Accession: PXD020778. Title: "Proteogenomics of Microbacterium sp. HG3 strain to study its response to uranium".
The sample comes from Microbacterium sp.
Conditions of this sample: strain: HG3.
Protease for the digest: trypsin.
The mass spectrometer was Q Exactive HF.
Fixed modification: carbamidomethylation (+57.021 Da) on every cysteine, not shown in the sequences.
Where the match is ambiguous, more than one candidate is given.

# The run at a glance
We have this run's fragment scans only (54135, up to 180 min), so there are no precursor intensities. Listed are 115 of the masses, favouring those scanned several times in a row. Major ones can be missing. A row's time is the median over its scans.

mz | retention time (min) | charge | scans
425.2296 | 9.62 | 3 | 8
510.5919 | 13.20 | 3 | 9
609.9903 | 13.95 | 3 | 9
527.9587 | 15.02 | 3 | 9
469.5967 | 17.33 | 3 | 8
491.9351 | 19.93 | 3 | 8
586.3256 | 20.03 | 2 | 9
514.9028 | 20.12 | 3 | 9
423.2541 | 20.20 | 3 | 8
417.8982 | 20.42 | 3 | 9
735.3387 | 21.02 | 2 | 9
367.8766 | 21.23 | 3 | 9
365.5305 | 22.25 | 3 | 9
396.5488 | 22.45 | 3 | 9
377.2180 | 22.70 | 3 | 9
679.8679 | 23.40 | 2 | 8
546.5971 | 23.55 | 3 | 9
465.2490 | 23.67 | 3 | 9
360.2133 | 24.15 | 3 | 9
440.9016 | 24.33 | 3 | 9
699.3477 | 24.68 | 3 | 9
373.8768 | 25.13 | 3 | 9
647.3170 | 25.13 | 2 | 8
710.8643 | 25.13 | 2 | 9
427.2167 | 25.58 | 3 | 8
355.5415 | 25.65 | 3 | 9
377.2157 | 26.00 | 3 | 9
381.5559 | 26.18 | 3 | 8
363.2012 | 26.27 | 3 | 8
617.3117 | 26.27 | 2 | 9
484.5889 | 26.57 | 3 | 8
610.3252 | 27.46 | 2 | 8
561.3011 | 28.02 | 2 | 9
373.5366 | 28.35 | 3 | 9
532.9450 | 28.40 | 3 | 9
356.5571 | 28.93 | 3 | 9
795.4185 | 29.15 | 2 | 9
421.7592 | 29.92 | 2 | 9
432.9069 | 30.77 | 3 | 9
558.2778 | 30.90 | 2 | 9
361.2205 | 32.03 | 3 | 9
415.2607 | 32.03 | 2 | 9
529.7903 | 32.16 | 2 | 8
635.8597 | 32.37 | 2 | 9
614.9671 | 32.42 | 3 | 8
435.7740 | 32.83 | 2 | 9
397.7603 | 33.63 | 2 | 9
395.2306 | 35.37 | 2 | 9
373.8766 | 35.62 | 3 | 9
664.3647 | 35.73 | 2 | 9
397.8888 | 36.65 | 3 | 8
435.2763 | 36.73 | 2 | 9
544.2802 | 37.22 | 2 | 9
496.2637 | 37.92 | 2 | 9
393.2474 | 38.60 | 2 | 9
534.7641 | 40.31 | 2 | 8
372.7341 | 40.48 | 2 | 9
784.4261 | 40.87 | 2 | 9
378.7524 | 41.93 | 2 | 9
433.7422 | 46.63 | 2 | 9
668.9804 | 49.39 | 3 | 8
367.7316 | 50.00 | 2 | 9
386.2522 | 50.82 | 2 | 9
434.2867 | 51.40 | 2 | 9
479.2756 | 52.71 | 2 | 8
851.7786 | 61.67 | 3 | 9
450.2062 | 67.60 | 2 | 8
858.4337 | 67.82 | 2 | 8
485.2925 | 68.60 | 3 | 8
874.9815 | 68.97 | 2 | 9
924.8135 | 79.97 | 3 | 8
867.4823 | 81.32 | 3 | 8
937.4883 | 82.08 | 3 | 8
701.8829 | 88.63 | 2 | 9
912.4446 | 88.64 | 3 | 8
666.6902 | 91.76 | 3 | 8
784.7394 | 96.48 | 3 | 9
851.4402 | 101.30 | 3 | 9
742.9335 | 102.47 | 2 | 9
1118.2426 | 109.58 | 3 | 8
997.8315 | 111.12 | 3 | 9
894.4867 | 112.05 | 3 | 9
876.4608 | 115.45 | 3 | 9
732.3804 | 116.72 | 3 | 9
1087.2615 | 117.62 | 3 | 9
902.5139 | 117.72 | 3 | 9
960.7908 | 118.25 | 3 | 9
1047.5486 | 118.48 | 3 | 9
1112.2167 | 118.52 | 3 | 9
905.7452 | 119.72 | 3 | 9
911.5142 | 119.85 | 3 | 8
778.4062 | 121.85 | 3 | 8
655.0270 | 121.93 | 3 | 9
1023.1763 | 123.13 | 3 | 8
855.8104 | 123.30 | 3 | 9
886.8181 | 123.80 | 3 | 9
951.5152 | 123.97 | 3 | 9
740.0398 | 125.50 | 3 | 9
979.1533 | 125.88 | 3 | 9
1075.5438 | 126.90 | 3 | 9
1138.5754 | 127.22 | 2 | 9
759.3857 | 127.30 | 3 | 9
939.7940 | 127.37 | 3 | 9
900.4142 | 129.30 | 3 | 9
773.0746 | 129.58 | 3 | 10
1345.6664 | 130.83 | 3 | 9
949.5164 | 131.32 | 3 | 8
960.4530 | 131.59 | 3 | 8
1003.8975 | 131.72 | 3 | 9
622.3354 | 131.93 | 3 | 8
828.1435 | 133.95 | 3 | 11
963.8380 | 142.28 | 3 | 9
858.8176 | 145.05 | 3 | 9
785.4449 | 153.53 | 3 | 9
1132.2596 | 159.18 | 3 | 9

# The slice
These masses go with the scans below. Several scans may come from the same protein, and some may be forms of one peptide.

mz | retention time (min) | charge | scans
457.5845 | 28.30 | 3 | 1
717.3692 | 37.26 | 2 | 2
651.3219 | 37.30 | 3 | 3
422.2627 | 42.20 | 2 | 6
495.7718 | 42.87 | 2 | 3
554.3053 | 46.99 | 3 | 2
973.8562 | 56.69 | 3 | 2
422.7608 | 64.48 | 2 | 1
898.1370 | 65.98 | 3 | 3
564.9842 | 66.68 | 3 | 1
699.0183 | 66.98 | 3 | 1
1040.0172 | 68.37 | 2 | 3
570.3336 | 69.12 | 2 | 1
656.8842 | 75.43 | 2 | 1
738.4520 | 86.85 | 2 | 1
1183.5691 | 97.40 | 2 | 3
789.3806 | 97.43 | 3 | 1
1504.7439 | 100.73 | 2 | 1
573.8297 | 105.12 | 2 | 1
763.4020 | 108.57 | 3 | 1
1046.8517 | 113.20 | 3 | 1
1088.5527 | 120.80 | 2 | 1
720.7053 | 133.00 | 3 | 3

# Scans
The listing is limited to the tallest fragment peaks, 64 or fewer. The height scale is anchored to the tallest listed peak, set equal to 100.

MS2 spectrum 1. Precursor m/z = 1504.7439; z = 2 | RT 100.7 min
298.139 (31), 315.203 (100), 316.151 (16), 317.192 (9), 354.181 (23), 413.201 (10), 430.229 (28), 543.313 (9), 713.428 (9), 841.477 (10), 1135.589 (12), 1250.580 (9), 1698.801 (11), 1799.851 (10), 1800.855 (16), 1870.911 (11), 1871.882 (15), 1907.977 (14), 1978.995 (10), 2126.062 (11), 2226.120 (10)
Interpreted peaks: none
Ranking: not identified
A peptide near this m/z would explain some peaks: VSELPAGQGLNAATGEYVDM(ox)FGAGIIDPAK (2+), giving y3 315.203, b3 316.151, y4 430.229, y5 543.313, y9 841.477, y11 1135.589, y16 1698.801, y17 1799.851

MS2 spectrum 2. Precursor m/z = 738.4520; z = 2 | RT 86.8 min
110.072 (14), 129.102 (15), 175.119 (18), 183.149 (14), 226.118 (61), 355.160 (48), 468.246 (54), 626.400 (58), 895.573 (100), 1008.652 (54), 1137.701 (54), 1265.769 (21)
Interpreted peaks:
| m/z | ion |
|---|---|
| 175.119 | y1 |
| 626.400 | y6 |
| 895.573 | y9 |
| 1008.652 | y10 |
| 1137.701 | y11 |
| 1265.769 | y12 |
| 468.246 | b4 |
| 183.149 | a2 |
| 226.118 | internal-PQ |
| 355.160 | internal-PQE |
Ranking:
1. LPQELGVIPAAVLR | strong

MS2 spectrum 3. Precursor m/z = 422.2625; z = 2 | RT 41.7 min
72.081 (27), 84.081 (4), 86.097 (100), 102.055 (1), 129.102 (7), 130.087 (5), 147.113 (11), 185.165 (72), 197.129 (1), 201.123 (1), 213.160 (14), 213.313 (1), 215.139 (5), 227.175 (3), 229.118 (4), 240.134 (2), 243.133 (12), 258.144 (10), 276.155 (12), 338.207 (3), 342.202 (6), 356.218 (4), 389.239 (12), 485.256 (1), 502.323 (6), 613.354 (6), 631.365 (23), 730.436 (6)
Interpreted peaks:
| m/z | ion |
|---|---|
| 147.113 | y1 |
| 276.155 | y2 |
| 389.239 | y3 |
| 502.323 | y4 |
| 631.365 | y5 |
| 730.436 | y6 |
| 213.160 | b2 |
| 342.202 | b3 |
| 129.102 | y1-H2O |
| 130.087 | y1-NH3 |
| 258.144 | y2-H2O |
| 613.354 | y5-H2O |
| 185.165 | a2 |
| 201.123 | internal-VE-CO |
| 215.139 | internal-EI-CO |
| 227.175 | internal-IL |
| 229.118 | internal-VE |
| 243.133 | internal-EI |
| 338.207 | internal-EIL-H2O |
| 356.218 | internal-EIL |
| 485.256 | internal-EILE |
| 72.081 | imm V |
| 84.081 | imm K-NH3 |
| 86.097 | imm L/I |
| 102.055 | imm E |
Ranking:
1. LVEILEK | very strong
From: Small ribosomal subunit protein uS17 (rpsQ, A0AAD3ZZC7, Microbacterium maritypicum)

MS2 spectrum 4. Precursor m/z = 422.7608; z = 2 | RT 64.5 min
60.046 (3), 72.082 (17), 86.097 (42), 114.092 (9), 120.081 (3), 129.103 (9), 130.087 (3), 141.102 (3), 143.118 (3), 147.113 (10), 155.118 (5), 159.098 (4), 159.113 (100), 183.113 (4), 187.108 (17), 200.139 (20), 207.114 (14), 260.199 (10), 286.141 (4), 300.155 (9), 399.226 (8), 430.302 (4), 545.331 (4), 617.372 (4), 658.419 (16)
Interpreted peaks:
| m/z | ion |
|---|---|
| 147.113 | y1 |
| 260.199 | y2 |
| 430.302 | y4 |
| 545.331 | y5 |
| 658.419 | y6 |
| 187.108 | b2 |
| 129.103 | y1-H2O |
| 130.087 | y1-NH3 |
| 60.046 | a1 |
| 159.113 | a2 |
| 286.141 | internal-DAV |
| 300.155 | internal-LDA |
| 399.226 | internal-VLDA |
| 72.082 | imm V |
| 86.097 | imm L/I |
Ranking:
1. SVLDAVLK | very strong
From: Alanine racemase (PWF71_11400, A0AAJ5SHI1, Microbacterium maritypicum)

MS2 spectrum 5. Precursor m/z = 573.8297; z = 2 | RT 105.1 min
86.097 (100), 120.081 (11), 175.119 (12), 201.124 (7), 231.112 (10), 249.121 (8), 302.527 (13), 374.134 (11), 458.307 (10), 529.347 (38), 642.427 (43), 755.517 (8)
Interpreted peaks:
| m/z | ion |
|---|---|
| 175.119 | y1 |
| 458.307 | y4 |
| 529.347 | y5 |
| 642.427 | y6 |
| 755.517 | y7 |
| 374.134 | b3-H2O |
| 249.121 | a2 |
| 86.097 | imm L/I |
| 120.081 | imm F |
Ranking:
1. EFDIIAVLAR | very strong

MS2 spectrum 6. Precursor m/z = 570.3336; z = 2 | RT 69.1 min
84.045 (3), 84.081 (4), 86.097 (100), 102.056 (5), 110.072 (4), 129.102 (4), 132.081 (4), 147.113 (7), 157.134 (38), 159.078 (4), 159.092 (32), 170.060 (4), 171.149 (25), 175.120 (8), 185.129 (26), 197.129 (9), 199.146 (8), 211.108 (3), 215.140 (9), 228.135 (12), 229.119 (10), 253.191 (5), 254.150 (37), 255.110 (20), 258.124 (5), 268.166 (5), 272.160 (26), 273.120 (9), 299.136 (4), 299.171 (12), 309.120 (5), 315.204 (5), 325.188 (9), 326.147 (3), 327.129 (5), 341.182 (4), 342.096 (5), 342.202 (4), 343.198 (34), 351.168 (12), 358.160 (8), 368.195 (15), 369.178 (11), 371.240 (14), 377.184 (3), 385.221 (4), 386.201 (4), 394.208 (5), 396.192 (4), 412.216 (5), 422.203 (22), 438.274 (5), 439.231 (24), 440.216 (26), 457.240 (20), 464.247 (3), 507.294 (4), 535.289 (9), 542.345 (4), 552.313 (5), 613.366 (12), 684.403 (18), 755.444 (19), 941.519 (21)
Interpreted peaks:
| m/z | ion |
|---|---|
| 175.120 | y1 |
| 371.240 | y3 |
| 613.366 | y5 |
| 684.403 | y6 |
| 755.444 | y7 |
| 941.519 | y8 |
| 199.146 | b2 |
| 385.221 | b3 |
| 171.149 | a2 |
| 84.045 | imm E-H2O |
| 86.097 | imm L/I |
| 102.056 | imm E |
| 159.092 | imm W |
Ranking:
1. VVWAALEPVR | very strong

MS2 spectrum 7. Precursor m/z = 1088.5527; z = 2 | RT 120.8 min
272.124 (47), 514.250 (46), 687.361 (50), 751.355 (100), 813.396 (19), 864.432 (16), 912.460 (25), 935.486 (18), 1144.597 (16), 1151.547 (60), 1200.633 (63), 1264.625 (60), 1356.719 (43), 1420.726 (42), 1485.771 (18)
Interpreted peaks:
| m/z | ion |
|---|---|
| 751.355 | y6 |
| 864.432 | y7 |
| 935.486 | y8 |
| 1151.547 | y10 |
| 1264.625 | y11 |
| 1420.726 | y13 |
| 272.124 | b3 |
| 514.250 | b5 |
| 813.396 | b8 |
| 912.460 | b9 |
| 1200.633 | y11-CH4SO |
| 1356.719 | y13-CH4SO |
| 1485.771 | y14-CH4SO |
Ranking:
1. DGVIEIEGVISEALPNAM(ox)FR | strong
From: Translation initiation factor IF-1 (infA, A0ACD4B4R9, Microbacterium maritypicum)

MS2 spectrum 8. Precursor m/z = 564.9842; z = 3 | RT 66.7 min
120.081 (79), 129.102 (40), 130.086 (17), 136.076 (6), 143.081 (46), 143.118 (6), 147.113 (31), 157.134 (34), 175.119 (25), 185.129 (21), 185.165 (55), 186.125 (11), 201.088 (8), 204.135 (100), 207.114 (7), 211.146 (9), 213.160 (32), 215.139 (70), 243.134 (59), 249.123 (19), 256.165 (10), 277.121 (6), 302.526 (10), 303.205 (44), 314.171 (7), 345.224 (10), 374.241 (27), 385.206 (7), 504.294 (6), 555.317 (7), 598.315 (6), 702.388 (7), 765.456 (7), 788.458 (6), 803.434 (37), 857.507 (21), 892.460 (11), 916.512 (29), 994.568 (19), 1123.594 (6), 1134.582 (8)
Interpreted peaks: none
Ranking: unidentified
A peptide near this m/z would explain some peaks: AAIEIAEHGVDVLAVGK (3+), giving b2 143.081, y1 147.113, y2 204.135, b3 256.165, y3 303.205, y4 374.241, b4 385.206, y9 857.507, y10 994.568

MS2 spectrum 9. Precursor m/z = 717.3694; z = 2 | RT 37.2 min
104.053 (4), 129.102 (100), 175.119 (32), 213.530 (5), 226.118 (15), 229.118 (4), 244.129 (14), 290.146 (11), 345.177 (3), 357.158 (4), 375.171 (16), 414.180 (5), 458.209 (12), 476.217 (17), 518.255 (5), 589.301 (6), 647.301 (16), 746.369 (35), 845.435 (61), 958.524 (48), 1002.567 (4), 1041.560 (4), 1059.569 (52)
Interpreted peaks:
| m/z | ion |
|---|---|
| 175.119 | y1 |
| 290.146 | y2 |
| 518.255 | y4 |
| 647.301 | y5 |
| 746.369 | y6 |
| 845.435 | y7 |
| 958.524 | y8 |
| 1059.569 | y9 |
| 375.171 | b3 |
| 476.217 | b4 |
| 589.301 | b5 |
| 1041.560 | y9-H2O |
| 357.158 | b3-H2O |
| 458.209 | b4-H2O |
| 229.118 | internal-VE |
| 244.129 | internal-DK |
| 345.177 | internal-DKT |
| 104.053 | imm M |
Ranking:
1. MDKTIVVEVEDR | very strong
From: Small ribosomal subunit protein uS17 (rpsQ, A0AAD3ZZC7, Microbacterium maritypicum)

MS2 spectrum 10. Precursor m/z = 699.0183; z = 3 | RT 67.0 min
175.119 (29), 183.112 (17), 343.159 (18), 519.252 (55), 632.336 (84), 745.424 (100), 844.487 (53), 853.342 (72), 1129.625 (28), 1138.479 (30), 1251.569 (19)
Interpreted peaks:
| m/z | ion |
|---|---|
| 175.119 | y1 |
| 519.252 | y4 |
| 632.336 | y5 |
| 745.424 | y6 |
| 844.487 | y7 |
| 1129.625 | y10 |
| 853.342 | b9 |
| 1138.479 | b12 |
| 1251.569 | b13 |
| 343.159 | internal-GIGD |
Ranking:
1. AHDEANSAGIGDLVLINETR | strong
From: Small ribosomal subunit protein uS17 (rpsQ, A0AAD3ZZC7, Microbacterium maritypicum)

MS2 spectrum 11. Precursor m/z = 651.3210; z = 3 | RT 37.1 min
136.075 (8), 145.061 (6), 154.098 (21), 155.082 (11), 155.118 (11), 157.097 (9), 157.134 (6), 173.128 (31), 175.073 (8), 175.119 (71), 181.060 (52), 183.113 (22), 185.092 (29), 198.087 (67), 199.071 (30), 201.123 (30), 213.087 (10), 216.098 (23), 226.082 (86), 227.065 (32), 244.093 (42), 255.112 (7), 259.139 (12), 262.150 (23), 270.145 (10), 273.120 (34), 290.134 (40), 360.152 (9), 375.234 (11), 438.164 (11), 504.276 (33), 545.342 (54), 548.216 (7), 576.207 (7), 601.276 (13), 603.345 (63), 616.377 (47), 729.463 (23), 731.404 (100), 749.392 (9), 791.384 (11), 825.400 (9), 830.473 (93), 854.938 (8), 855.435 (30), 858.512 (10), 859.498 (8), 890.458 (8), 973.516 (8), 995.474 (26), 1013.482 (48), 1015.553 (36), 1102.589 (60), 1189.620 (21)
Interpreted peaks:
| m/z | ion |
|---|---|
| 175.119 | y1 |
| 545.342 | y5 |
| 616.377 | y6 |
| 729.463 | y7 |
| 858.512 | y8 |
| 854.938 | y15++ |
| 244.093 | b2 |
| 259.139 | y2-NH3 |
| 226.082 | b2-H2O |
| 227.065 | b2-NH3 |
| 438.164 | b4-H2O |
| 576.207 | b5-NH3 |
| 216.098 | a2 |
Ranking:
1. QDPDHETRDELAGVITR | strong
From: Phospho-sugar mutase (NMQ05_06335, A0ACD4B9X1, Microbacterium maritypicum)

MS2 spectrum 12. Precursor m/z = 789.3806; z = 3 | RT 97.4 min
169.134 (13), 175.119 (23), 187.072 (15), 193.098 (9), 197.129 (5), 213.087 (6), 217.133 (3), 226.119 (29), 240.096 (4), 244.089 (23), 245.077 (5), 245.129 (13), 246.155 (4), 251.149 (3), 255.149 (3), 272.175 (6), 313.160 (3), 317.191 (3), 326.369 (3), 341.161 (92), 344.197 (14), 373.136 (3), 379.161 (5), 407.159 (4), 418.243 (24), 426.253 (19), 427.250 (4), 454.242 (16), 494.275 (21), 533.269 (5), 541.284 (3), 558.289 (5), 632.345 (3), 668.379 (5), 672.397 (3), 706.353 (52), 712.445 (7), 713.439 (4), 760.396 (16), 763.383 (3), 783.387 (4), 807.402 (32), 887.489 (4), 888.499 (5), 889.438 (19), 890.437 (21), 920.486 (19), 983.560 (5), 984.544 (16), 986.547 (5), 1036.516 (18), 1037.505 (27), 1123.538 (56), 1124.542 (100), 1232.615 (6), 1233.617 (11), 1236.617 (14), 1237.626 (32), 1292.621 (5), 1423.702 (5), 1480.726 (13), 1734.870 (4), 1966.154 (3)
Interpreted peaks:
| m/z | ion |
|---|---|
| 175.119 | y1 |
| 494.275 | y4 |
| 706.353 | y6 |
| 807.402 | y7 |
| 920.486 | y8 |
| 1292.621 | y11 |
| 1734.870 | y15 |
| 187.072 | b2 |
| 407.159 | b4 |
| 379.161 | a4 |
| 783.387 | parent-H2O+++ |
| 344.197 | internal-PFV |
| 373.136 | internal-DEQ |
| 668.379 | internal-PQPFVV |
Ranking:
1. DAGYPQPFVVDEQLTPDATFR | very strong
From: Phospho-sugar mutase (NMQ05_06335, A0ACD4B9X1, Microbacterium maritypicum)

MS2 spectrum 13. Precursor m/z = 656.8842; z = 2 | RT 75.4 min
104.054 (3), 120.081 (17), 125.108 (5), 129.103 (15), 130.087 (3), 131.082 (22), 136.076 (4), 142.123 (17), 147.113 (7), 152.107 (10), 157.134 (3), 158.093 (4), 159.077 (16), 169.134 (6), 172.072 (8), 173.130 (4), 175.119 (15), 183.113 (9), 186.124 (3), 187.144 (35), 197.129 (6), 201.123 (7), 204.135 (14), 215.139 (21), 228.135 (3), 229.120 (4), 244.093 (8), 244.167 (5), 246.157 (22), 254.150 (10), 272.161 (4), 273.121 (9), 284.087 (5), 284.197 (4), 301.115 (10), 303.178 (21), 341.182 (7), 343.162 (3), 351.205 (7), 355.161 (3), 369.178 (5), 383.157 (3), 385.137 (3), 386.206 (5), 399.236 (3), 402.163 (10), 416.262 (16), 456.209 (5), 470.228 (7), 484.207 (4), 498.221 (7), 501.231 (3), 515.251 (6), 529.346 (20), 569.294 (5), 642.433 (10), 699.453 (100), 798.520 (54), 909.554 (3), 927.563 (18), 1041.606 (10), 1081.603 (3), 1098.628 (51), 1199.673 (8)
Interpreted peaks:
| m/z | ion |
|---|---|
| 175.119 | y1 |
| 246.157 | y2 |
| 303.178 | y3 |
| 416.262 | y4 |
| 529.346 | y5 |
| 642.433 | y6 |
| 699.453 | y7 |
| 798.520 | y8 |
| 927.563 | y9 |
| 1041.606 | y10 |
| 1098.628 | y11 |
| 1199.673 | y12 |
| 215.139 | b2 |
| 272.161 | b3 |
| 386.206 | b4 |
| 515.251 | b5 |
| 158.093 | y1-NH3 |
| 399.236 | y4-NH3 |
| 909.554 | y9-H2O |
| 1081.603 | y11-NH3 |
| 197.129 | b2-H2O |
| 254.150 | b3-H2O |
| 369.178 | b4-NH3 |
| 498.221 | b5-NH3 |
| 187.144 | a2 |
| 244.167 | a3 |
| 131.082 | internal-TG-CO |
| 159.077 | internal-TG |
| 172.072 | internal-GN |
| 201.123 | internal-EV-CO |
| 229.120 | internal-EV |
| 244.093 | internal-NE |
| 273.121 | internal-TGN |
| 284.197 | internal-GLL |
| 301.115 | internal-GNE |
| 343.162 | internal-NEV |
| 402.163 | internal-TGNE |
Ranking:
1. LTGNEVGLLLGAR | very strong
From: Phospho-sugar mutase (NMQ05_06335, A0ACD4B9X1, Microbacterium maritypicum)

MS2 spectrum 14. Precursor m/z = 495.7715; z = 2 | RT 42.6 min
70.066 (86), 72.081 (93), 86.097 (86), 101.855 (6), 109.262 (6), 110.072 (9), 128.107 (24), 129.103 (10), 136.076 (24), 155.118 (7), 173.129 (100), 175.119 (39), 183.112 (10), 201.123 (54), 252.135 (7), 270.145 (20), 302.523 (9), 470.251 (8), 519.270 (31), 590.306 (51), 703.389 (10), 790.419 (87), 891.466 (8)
Interpreted peaks:
| m/z | ion |
|---|---|
| 175.119 | y1 |
| 519.270 | y4 |
| 590.306 | y5 |
| 703.389 | y6 |
| 790.419 | y7 |
| 891.466 | y8 |
| 201.123 | b2 |
| 183.112 | b2-H2O |
| 270.145 | b3-H2O |
| 173.129 | a2 |
| 72.081 | imm V |
| 86.097 | imm L/I |
Ranking:
1. VTSLASAWR | very strong

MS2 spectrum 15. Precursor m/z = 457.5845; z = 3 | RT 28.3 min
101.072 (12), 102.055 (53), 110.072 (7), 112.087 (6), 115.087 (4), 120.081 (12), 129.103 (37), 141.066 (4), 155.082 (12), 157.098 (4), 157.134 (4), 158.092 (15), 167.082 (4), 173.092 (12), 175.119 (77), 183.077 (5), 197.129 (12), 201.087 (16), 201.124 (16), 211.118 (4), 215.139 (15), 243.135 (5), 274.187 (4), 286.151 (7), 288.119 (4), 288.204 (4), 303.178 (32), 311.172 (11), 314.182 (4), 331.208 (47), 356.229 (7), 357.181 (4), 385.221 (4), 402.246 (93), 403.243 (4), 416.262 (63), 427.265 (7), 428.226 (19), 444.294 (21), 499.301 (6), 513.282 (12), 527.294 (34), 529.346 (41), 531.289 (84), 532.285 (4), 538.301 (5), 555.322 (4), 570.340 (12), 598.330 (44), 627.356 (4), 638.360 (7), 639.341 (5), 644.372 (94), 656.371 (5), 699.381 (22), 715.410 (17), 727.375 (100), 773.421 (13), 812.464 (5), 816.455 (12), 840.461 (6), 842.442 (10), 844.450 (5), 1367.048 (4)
Interpreted peaks:
| m/z | ion |
|---|---|
| 175.119 | y1 |
| 274.187 | y2 |
| 331.208 | y3 |
| 402.246 | y4 |
| 531.289 | y5 |
| 644.372 | y6 |
| 773.421 | y7 |
| 844.450 | y8 |
| 428.226 | b4 |
| 527.294 | b5 |
| 598.330 | b6 |
| 727.375 | b7 |
| 840.461 | b8 |
| 158.092 | y1-NH3 |
| 314.182 | y3-NH3 |
| 385.221 | y4-NH3 |
| 513.282 | y5-H2O |
| 211.118 | b2-NH3 |
| 499.301 | a5 |
| 570.340 | a6 |
| 699.381 | a7 |
| 812.464 | a8 |
| 129.103 | internal-GV-CO |
| 157.098 | internal-GV |
| 173.092 | internal-EA-CO |
| 183.077 | internal-EA-H2O |
| 201.087 | internal-EA |
| 215.139 | internal-EL-CO |
| 243.135 | internal-EL |
| 286.151 | internal-RE |
| 102.055 | imm E |
| 112.087 | imm R-NH3 |
Ranking:
1. AREAVAELEAGVR | very strong
From: Phospho-sugar mutase (NMQ05_06335, A0ACD4B9X1, Microbacterium maritypicum)
Likely also present: KLNAQTADLLQR (3+), giving y2 303.178, b3 356.229, y3 416.262, b4 427.265, y4 529.346, b5 555.322, b6 656.371, y6 715.410, y7 816.455, b8 842.442

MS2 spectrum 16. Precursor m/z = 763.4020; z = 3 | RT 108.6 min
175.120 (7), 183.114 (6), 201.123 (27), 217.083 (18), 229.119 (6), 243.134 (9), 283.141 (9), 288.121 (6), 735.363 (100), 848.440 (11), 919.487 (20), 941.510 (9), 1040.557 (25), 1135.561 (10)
Interpreted peaks:
| m/z | ion |
|---|---|
| 175.120 | y1 |
| 735.363 | y6 |
| 848.440 | y7 |
| 919.487 | y8 |
| 1135.561 | y10 |
| 1040.557 | b10 |
| 283.141 | b3-H2O |
| 183.114 | internal-IS-H2O |
| 201.123 | internal-IS |
| 217.083 | internal-SE |
| 243.134 | internal-IE |
| 288.121 | internal-SEA |
Ranking:
1. KDGVIEIEGVISEALPNAMFR | strong
From: Translation initiation factor IF-1 (infA, A0ACD4B4R9, Microbacterium maritypicum)

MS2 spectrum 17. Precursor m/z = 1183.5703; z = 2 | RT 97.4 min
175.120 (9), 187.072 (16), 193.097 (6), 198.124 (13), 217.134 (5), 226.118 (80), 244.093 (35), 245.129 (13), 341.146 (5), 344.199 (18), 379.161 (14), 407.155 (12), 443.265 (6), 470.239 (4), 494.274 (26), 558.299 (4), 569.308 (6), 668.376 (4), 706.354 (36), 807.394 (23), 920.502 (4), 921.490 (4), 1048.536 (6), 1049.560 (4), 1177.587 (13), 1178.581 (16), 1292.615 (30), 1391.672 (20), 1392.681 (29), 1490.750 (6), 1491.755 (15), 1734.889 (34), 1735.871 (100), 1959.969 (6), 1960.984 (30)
Same neutral mass as scan 12, in a different charge state and at about the same time. Recurring here: scan 12's b2, b4, y1, y4, y6, y7, y11 and y15.
Interpreted peaks:
| m/z | ion |
|---|---|
| 175.120 | y1 |
| 494.274 | y4 |
| 706.354 | y6 |
| 807.394 | y7 |
| 1048.536 | y9 |
| 1177.587 | y10 |
| 1292.615 | y11 |
| 1391.672 | y12 |
| 1490.750 | y13 |
| 1734.889 | y15 |
| 1959.969 | y17 |
| 187.072 | b2 |
| 244.093 | b3 |
| 407.155 | b4 |
| 379.161 | a4 |
| 198.124 | internal-PQ-CO |
| 217.134 | internal-PF-CO |
| 226.118 | internal-PQ |
| 245.129 | internal-PF |
| 344.199 | internal-PFV |
| 443.265 | internal-PFVV |
| 470.239 | internal-PQPF |
| 569.308 | internal-PQPFV |
| 668.376 | internal-PQPFVV |
| 1178.581 | y10 13C |
| 1392.681 | y12 13C |
Ranking:
1. DAGYPQPFVVDEQLTPDATFR | very strong
From: Phospho-sugar mutase (NMQ05_06335, A0ACD4B9X1, Microbacterium maritypicum)

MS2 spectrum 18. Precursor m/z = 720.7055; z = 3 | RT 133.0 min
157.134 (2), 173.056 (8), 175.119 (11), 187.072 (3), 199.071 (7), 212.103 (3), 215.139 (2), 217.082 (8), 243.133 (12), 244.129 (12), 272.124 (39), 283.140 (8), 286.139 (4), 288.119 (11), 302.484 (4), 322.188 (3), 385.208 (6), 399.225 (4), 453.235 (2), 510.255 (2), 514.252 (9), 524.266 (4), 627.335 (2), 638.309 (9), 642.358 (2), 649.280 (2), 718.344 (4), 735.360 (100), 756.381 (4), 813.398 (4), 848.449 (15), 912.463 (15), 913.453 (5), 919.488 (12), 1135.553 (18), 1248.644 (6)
Against scan 7, this peptide measures about 16.00 Da lighter. Shared peaks include scan 7's b3, b5, b8 and b9. Moved by the same mass: that scan's y6 to 735.360, y7 to 848.449, y8 to 919.488, y10 to 1135.553, y11 to 1248.644.
Interpreted peaks:
| m/z | ion |
|---|---|
| 175.119 | y1 |
| 322.188 | y2 |
| 524.266 | y4 |
| 638.309 | y5 |
| 735.360 | y6 |
| 848.449 | y7 |
| 919.488 | y8 |
| 1135.553 | y10 |
| 1248.644 | y11 |
| 173.056 | b2 |
| 272.124 | b3 |
| 385.208 | b4 |
| 514.252 | b5 |
| 627.335 | b6 |
| 756.381 | b7 |
| 813.398 | b8 |
| 912.463 | b9 |
| 244.129 | a3 |
| 187.072 | internal-EG |
| 199.071 | internal-SE-H2O |
| 212.103 | internal-PN |
| 215.139 | internal-IE-CO |
| 217.082 | internal-SE |
| 243.133 | internal-IE |
| 283.140 | internal-PNA |
| 286.139 | internal-EGV |
| 288.119 | internal-SEA |
| 399.225 | internal-GVIE |
Ranking:
1. DGVIEIEGVISEALPNAMFR | very strong
From: Translation initiation factor IF-1 (infA, A0ACD4B4R9, Microbacterium maritypicum)

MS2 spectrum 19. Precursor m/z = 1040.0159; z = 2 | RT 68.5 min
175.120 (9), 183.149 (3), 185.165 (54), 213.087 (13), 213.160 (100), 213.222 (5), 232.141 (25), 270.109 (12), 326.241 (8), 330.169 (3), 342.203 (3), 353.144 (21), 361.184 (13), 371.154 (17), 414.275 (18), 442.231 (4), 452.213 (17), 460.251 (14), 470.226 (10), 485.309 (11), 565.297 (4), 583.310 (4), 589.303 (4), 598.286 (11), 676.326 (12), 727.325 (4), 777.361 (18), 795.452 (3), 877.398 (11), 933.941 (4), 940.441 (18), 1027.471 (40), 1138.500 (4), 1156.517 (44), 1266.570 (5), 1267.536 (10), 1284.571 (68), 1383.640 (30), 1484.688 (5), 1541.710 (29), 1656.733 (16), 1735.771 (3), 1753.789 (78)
Interpreted peaks:
| m/z | ion |
|---|---|
| 175.120 | y1 |
| 232.141 | y2 |
| 361.184 | y3 |
| 460.251 | y4 |
| 676.326 | y6 |
| 940.441 | y8 |
| 1027.471 | y9 |
| 1156.517 | y10 |
| 1284.571 | y11 |
| 1383.640 | y12 |
| 1484.688 | y13 |
| 1541.710 | y14 |
| 1656.733 | y15 |
| 1753.789 | y16 |
| 877.398 | y16++ |
| 933.941 | y17++ |
| 213.160 | b2 |
| 326.241 | b3 |
| 1138.500 | y10-H2O |
| 1266.570 | y11-H2O |
| 1267.536 | y11-NH3 |
| 1735.771 | y16-H2O |
| 185.165 | a2 |
| 213.087 | internal-PD |
| 270.109 | internal-PDG |
| 371.154 | internal-PDGT |
| 470.226 | internal-PDGTV |
| 598.286 | internal-PDGTVQ |
Ranking:
1. LVLPDGTVQESYTSEVEGR | very strong

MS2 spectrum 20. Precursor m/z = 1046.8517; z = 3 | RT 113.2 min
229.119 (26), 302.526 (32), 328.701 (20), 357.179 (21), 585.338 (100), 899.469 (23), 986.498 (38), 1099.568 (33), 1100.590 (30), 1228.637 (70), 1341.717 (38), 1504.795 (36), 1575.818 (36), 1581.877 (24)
Interpreted peaks:
| m/z | ion |
|---|---|
| 585.338 | y5 |
| 899.469 | y8 |
| 1099.568 | y10 |
| 229.119 | b2 |
| 357.179 | b3 |
Ranking:
1. DLQTSYDAYFSVVDLHAITVAQDPAELR isolated at M+1 | weak

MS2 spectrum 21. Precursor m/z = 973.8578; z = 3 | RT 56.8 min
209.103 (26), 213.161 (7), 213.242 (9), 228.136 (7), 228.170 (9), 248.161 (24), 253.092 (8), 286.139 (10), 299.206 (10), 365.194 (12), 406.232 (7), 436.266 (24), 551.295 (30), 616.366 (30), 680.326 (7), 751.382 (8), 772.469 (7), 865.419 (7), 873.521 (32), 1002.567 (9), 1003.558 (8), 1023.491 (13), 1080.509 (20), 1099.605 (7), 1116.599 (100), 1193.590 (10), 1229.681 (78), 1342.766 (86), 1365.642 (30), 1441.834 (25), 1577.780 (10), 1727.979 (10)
Interpreted peaks:
| m/z | ion |
|---|---|
| 248.161 | y2 |
| 406.232 | y4 |
| 616.366 | y6 |
| 772.469 | y7 |
| 873.521 | y8 |
| 1002.567 | y9 |
| 1116.599 | y10 |
| 1229.681 | y11 |
| 1342.766 | y12 |
| 1441.834 | y13 |
| 228.170 | b2 |
| 299.206 | b3 |
| 436.266 | b4 |
| 551.295 | b5 |
| 680.326 | b6 |
| 751.382 | b7 |
| 865.419 | b8 |
| 1023.491 | b10 |
| 1080.509 | b11 |
| 1193.590 | b12 |
| 1365.642 | b14 |
| 1577.780 | b16 |
| 209.103 | internal-AH |
| 213.161 | internal-LV |
| 228.136 | internal-IN |
| 253.092 | internal-HD |
| 286.139 | internal-IGD |
Ranking:
1. VKAHDEANSAGIGDLVLINETRPLSATK | very strong
From: Small ribosomal subunit protein uS17 (rpsQ, A0AAD3ZZC7, Microbacterium maritypicum)

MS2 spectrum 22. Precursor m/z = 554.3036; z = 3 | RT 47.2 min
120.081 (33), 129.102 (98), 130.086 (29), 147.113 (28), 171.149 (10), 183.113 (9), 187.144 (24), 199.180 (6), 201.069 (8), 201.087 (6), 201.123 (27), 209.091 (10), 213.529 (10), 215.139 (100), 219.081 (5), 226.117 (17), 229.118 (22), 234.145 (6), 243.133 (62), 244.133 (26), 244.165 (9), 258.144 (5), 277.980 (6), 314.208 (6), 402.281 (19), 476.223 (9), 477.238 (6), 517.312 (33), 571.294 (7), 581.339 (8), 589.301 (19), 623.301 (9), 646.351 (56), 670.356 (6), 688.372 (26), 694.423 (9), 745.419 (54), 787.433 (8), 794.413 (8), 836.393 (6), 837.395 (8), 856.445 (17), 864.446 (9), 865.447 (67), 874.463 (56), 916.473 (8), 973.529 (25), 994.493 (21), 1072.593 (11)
Against scan 9, this peptide measures about 227.16 Da heavier. Recurring here: that scan's b4 and b5. Moved by the same mass: that scan's y1 to 402.281 (y3 here), y2 to 517.312 (y4 here), y4 to 745.419 (y6 here), y5 to 874.463 (y7 here), y6 to 973.529 (y8 here).
Interpreted peaks:
| m/z | ion |
|---|---|
| 147.113 | y1 |
| 402.281 | y3 |
| 517.312 | y4 |
| 646.351 | y5 |
| 745.419 | y6 |
| 874.463 | y7 |
| 973.529 | y8 |
| 1072.593 | y9 |
| 476.223 | b4 |
| 589.301 | b5 |
| 688.372 | b6 |
| 787.433 | b7 |
| 916.473 | b8 |
| 129.102 | y1-H2O |
| 130.086 | y1-NH3 |
| 856.445 | y7-H2O |
| 571.294 | b5-H2O |
| 670.356 | b6-H2O |
| 219.081 | a2 |
| 314.208 | internal-TIV |
Ranking:
1. MDKTIVVEVEDRVK | very strong
From: Small ribosomal subunit protein uS17 (rpsQ, A0AAD3ZZC7, Microbacterium maritypicum)

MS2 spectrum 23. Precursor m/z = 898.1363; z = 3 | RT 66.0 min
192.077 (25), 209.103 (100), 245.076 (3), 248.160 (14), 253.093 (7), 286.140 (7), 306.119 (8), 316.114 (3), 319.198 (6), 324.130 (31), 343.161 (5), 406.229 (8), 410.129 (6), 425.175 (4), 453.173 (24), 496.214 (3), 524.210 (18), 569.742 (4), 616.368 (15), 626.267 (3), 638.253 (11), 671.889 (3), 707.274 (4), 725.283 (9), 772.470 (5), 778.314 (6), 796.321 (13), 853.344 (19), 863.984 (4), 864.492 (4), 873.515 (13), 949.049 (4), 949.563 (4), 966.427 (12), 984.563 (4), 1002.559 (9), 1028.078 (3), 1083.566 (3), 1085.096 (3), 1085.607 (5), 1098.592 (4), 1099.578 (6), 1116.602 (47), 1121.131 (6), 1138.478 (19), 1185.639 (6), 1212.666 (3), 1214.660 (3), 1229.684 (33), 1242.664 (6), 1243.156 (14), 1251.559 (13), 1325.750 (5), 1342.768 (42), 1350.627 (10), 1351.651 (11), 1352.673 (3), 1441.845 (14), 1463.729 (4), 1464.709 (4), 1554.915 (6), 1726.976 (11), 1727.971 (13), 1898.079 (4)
Compared with scan 21, the neutral mass is about 227.16 Da lighter. Recurring here: scan 21's y6, y7, y8, y9, y10, y11, y12 and y13. Moved by the same mass: scan 21's b4 to 209.103 (b2 here), b5 to 324.130 (b3 here), b6 to 453.173 (b4 here), b7 to 524.210 (b5 here), b8 to 638.253 (b6 here).
Interpreted peaks:
| m/z | ion |
|---|---|
| 248.160 | y2 |
| 319.198 | y3 |
| 406.229 | y4 |
| 616.368 | y6 |
| 772.470 | y7 |
| 873.515 | y8 |
| 1002.559 | y9 |
| 1116.602 | y10 |
| 1229.684 | y11 |
| 1342.768 | y12 |
| 671.889 | y12++ |
| 1441.845 | y13 |
| 1554.915 | y14 |
| 1726.976 | y16 |
| 863.984 | y16++ |
| 949.049 | y18++ |
| 984.563 | y19++ |
| 1028.078 | y20++ |
| 1085.096 | y21++ |
| 209.103 | b2 |
| 324.130 | b3 |
| 453.173 | b4 |
| 524.210 | b5 |
| 638.253 | b6 |
| 725.283 | b7 |
| 796.321 | b8 |
| 853.344 | b9 |
| 966.427 | b10 |
| 1138.478 | b12 |
| 569.742 | b12++ |
| 1251.559 | b13 |
| 1350.627 | b14 |
| 1098.592 | y10-H2O |
| 1099.578 | y10-NH3 |
| 1212.666 | y11-NH3 |
| 1325.750 | y12-NH3 |
| 306.119 | b3-H2O |
| 707.274 | b7-H2O |
| 778.314 | b8-H2O |
| 425.175 | a4 |
| 496.214 | a5 |
| 245.076 | internal-DE |
| 253.093 | internal-HD |
| 286.140 | internal-IGD |
| 316.114 | internal-DEA |
| 343.161 | internal-GIGD |
| 864.492 | y16++ 13C |
| 1085.607 | y21++ 13C |
| 1727.971 | y16 13C |
Ranking:
1. AHDEANSAGIGDLVLINETRPLSATK | very strong
From: Small ribosomal subunit protein uS17 (rpsQ, A0AAD3ZZC7, Microbacterium maritypicum)

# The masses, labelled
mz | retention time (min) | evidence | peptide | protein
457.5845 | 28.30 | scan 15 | AREAVAELEAGVR | Phospho-sugar mutase (A0ACD4B9X1)
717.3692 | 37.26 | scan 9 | MDKTIVVEVEDR | rpsQ
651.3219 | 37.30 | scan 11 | QDPDHETRDELAGVITR | Phospho-sugar mutase (A0ACD4B9X1)
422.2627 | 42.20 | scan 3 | LVEILEK | rpsQ
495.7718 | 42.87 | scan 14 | VTSLASAWR | -
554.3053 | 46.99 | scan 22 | MDKTIVVEVEDRVK | rpsQ
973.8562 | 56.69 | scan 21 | VKAHDEANSAGIGDLVLINETRPLSATK | rpsQ
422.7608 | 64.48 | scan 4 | SVLDAVLK | Alanine racemase (A0AAJ5SHI1)
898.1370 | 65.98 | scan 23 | AHDEANSAGIGDLVLINETRPLSATK | rpsQ
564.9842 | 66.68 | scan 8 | unknown | -
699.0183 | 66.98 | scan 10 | AHDEANSAGIGDLVLINETR | rpsQ
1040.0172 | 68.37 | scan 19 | LVLPDGTVQESYTSEVEGR | -
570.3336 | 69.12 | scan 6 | VVWAALEPVR | -
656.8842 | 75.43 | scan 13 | LTGNEVGLLLGAR | Phospho-sugar mutase (A0ACD4B9X1)
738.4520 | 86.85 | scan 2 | LPQELGVIPAAVLR | -
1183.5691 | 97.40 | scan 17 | DAGYPQPFVVDEQLTPDATFR | Phospho-sugar mutase (A0ACD4B9X1)
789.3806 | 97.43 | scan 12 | DAGYPQPFVVDEQLTPDATFR | Phospho-sugar mutase (A0ACD4B9X1)
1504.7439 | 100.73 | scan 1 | unknown | -
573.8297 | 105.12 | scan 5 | EFDIIAVLAR | -
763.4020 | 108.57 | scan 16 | KDGVIEIEGVISEALPNAMFR | infA
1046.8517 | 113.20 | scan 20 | DLQTSYDAYFSVVDLHAITVAQDPAELR isolated at M+1 (uncertain) | -
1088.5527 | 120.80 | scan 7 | DGVIEIEGVISEALPNAM(ox)FR | infA
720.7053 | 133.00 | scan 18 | DGVIEIEGVISEALPNAMFR | infA

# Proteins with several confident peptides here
- Scans 3, 9, 10, 21, 22 and 23: 6 peptides of Small ribosomal subunit protein uS17 (rpsQ, A0AAD3ZZC7, Microbacterium maritypicum). These scans cover residues 44-57, 71-98 and 102-108 of its 110 residues.
- Scans 7, 16 and 18: 2 peptides of Translation initiation factor IF-1 (infA, A0ACD4B4R9, Microbacterium maritypicum). These scans cover residues 4-24 of its 73 residues.
- Scans 11, 12, 13, 15 and 17: 4 peptides of Phospho-sugar mutase (NMQ05_06335, A0ACD4B9X1, Microbacterium maritypicum). These scans cover residues 15-31, 255-275, 329-341 and 537-549 of its 556 residues.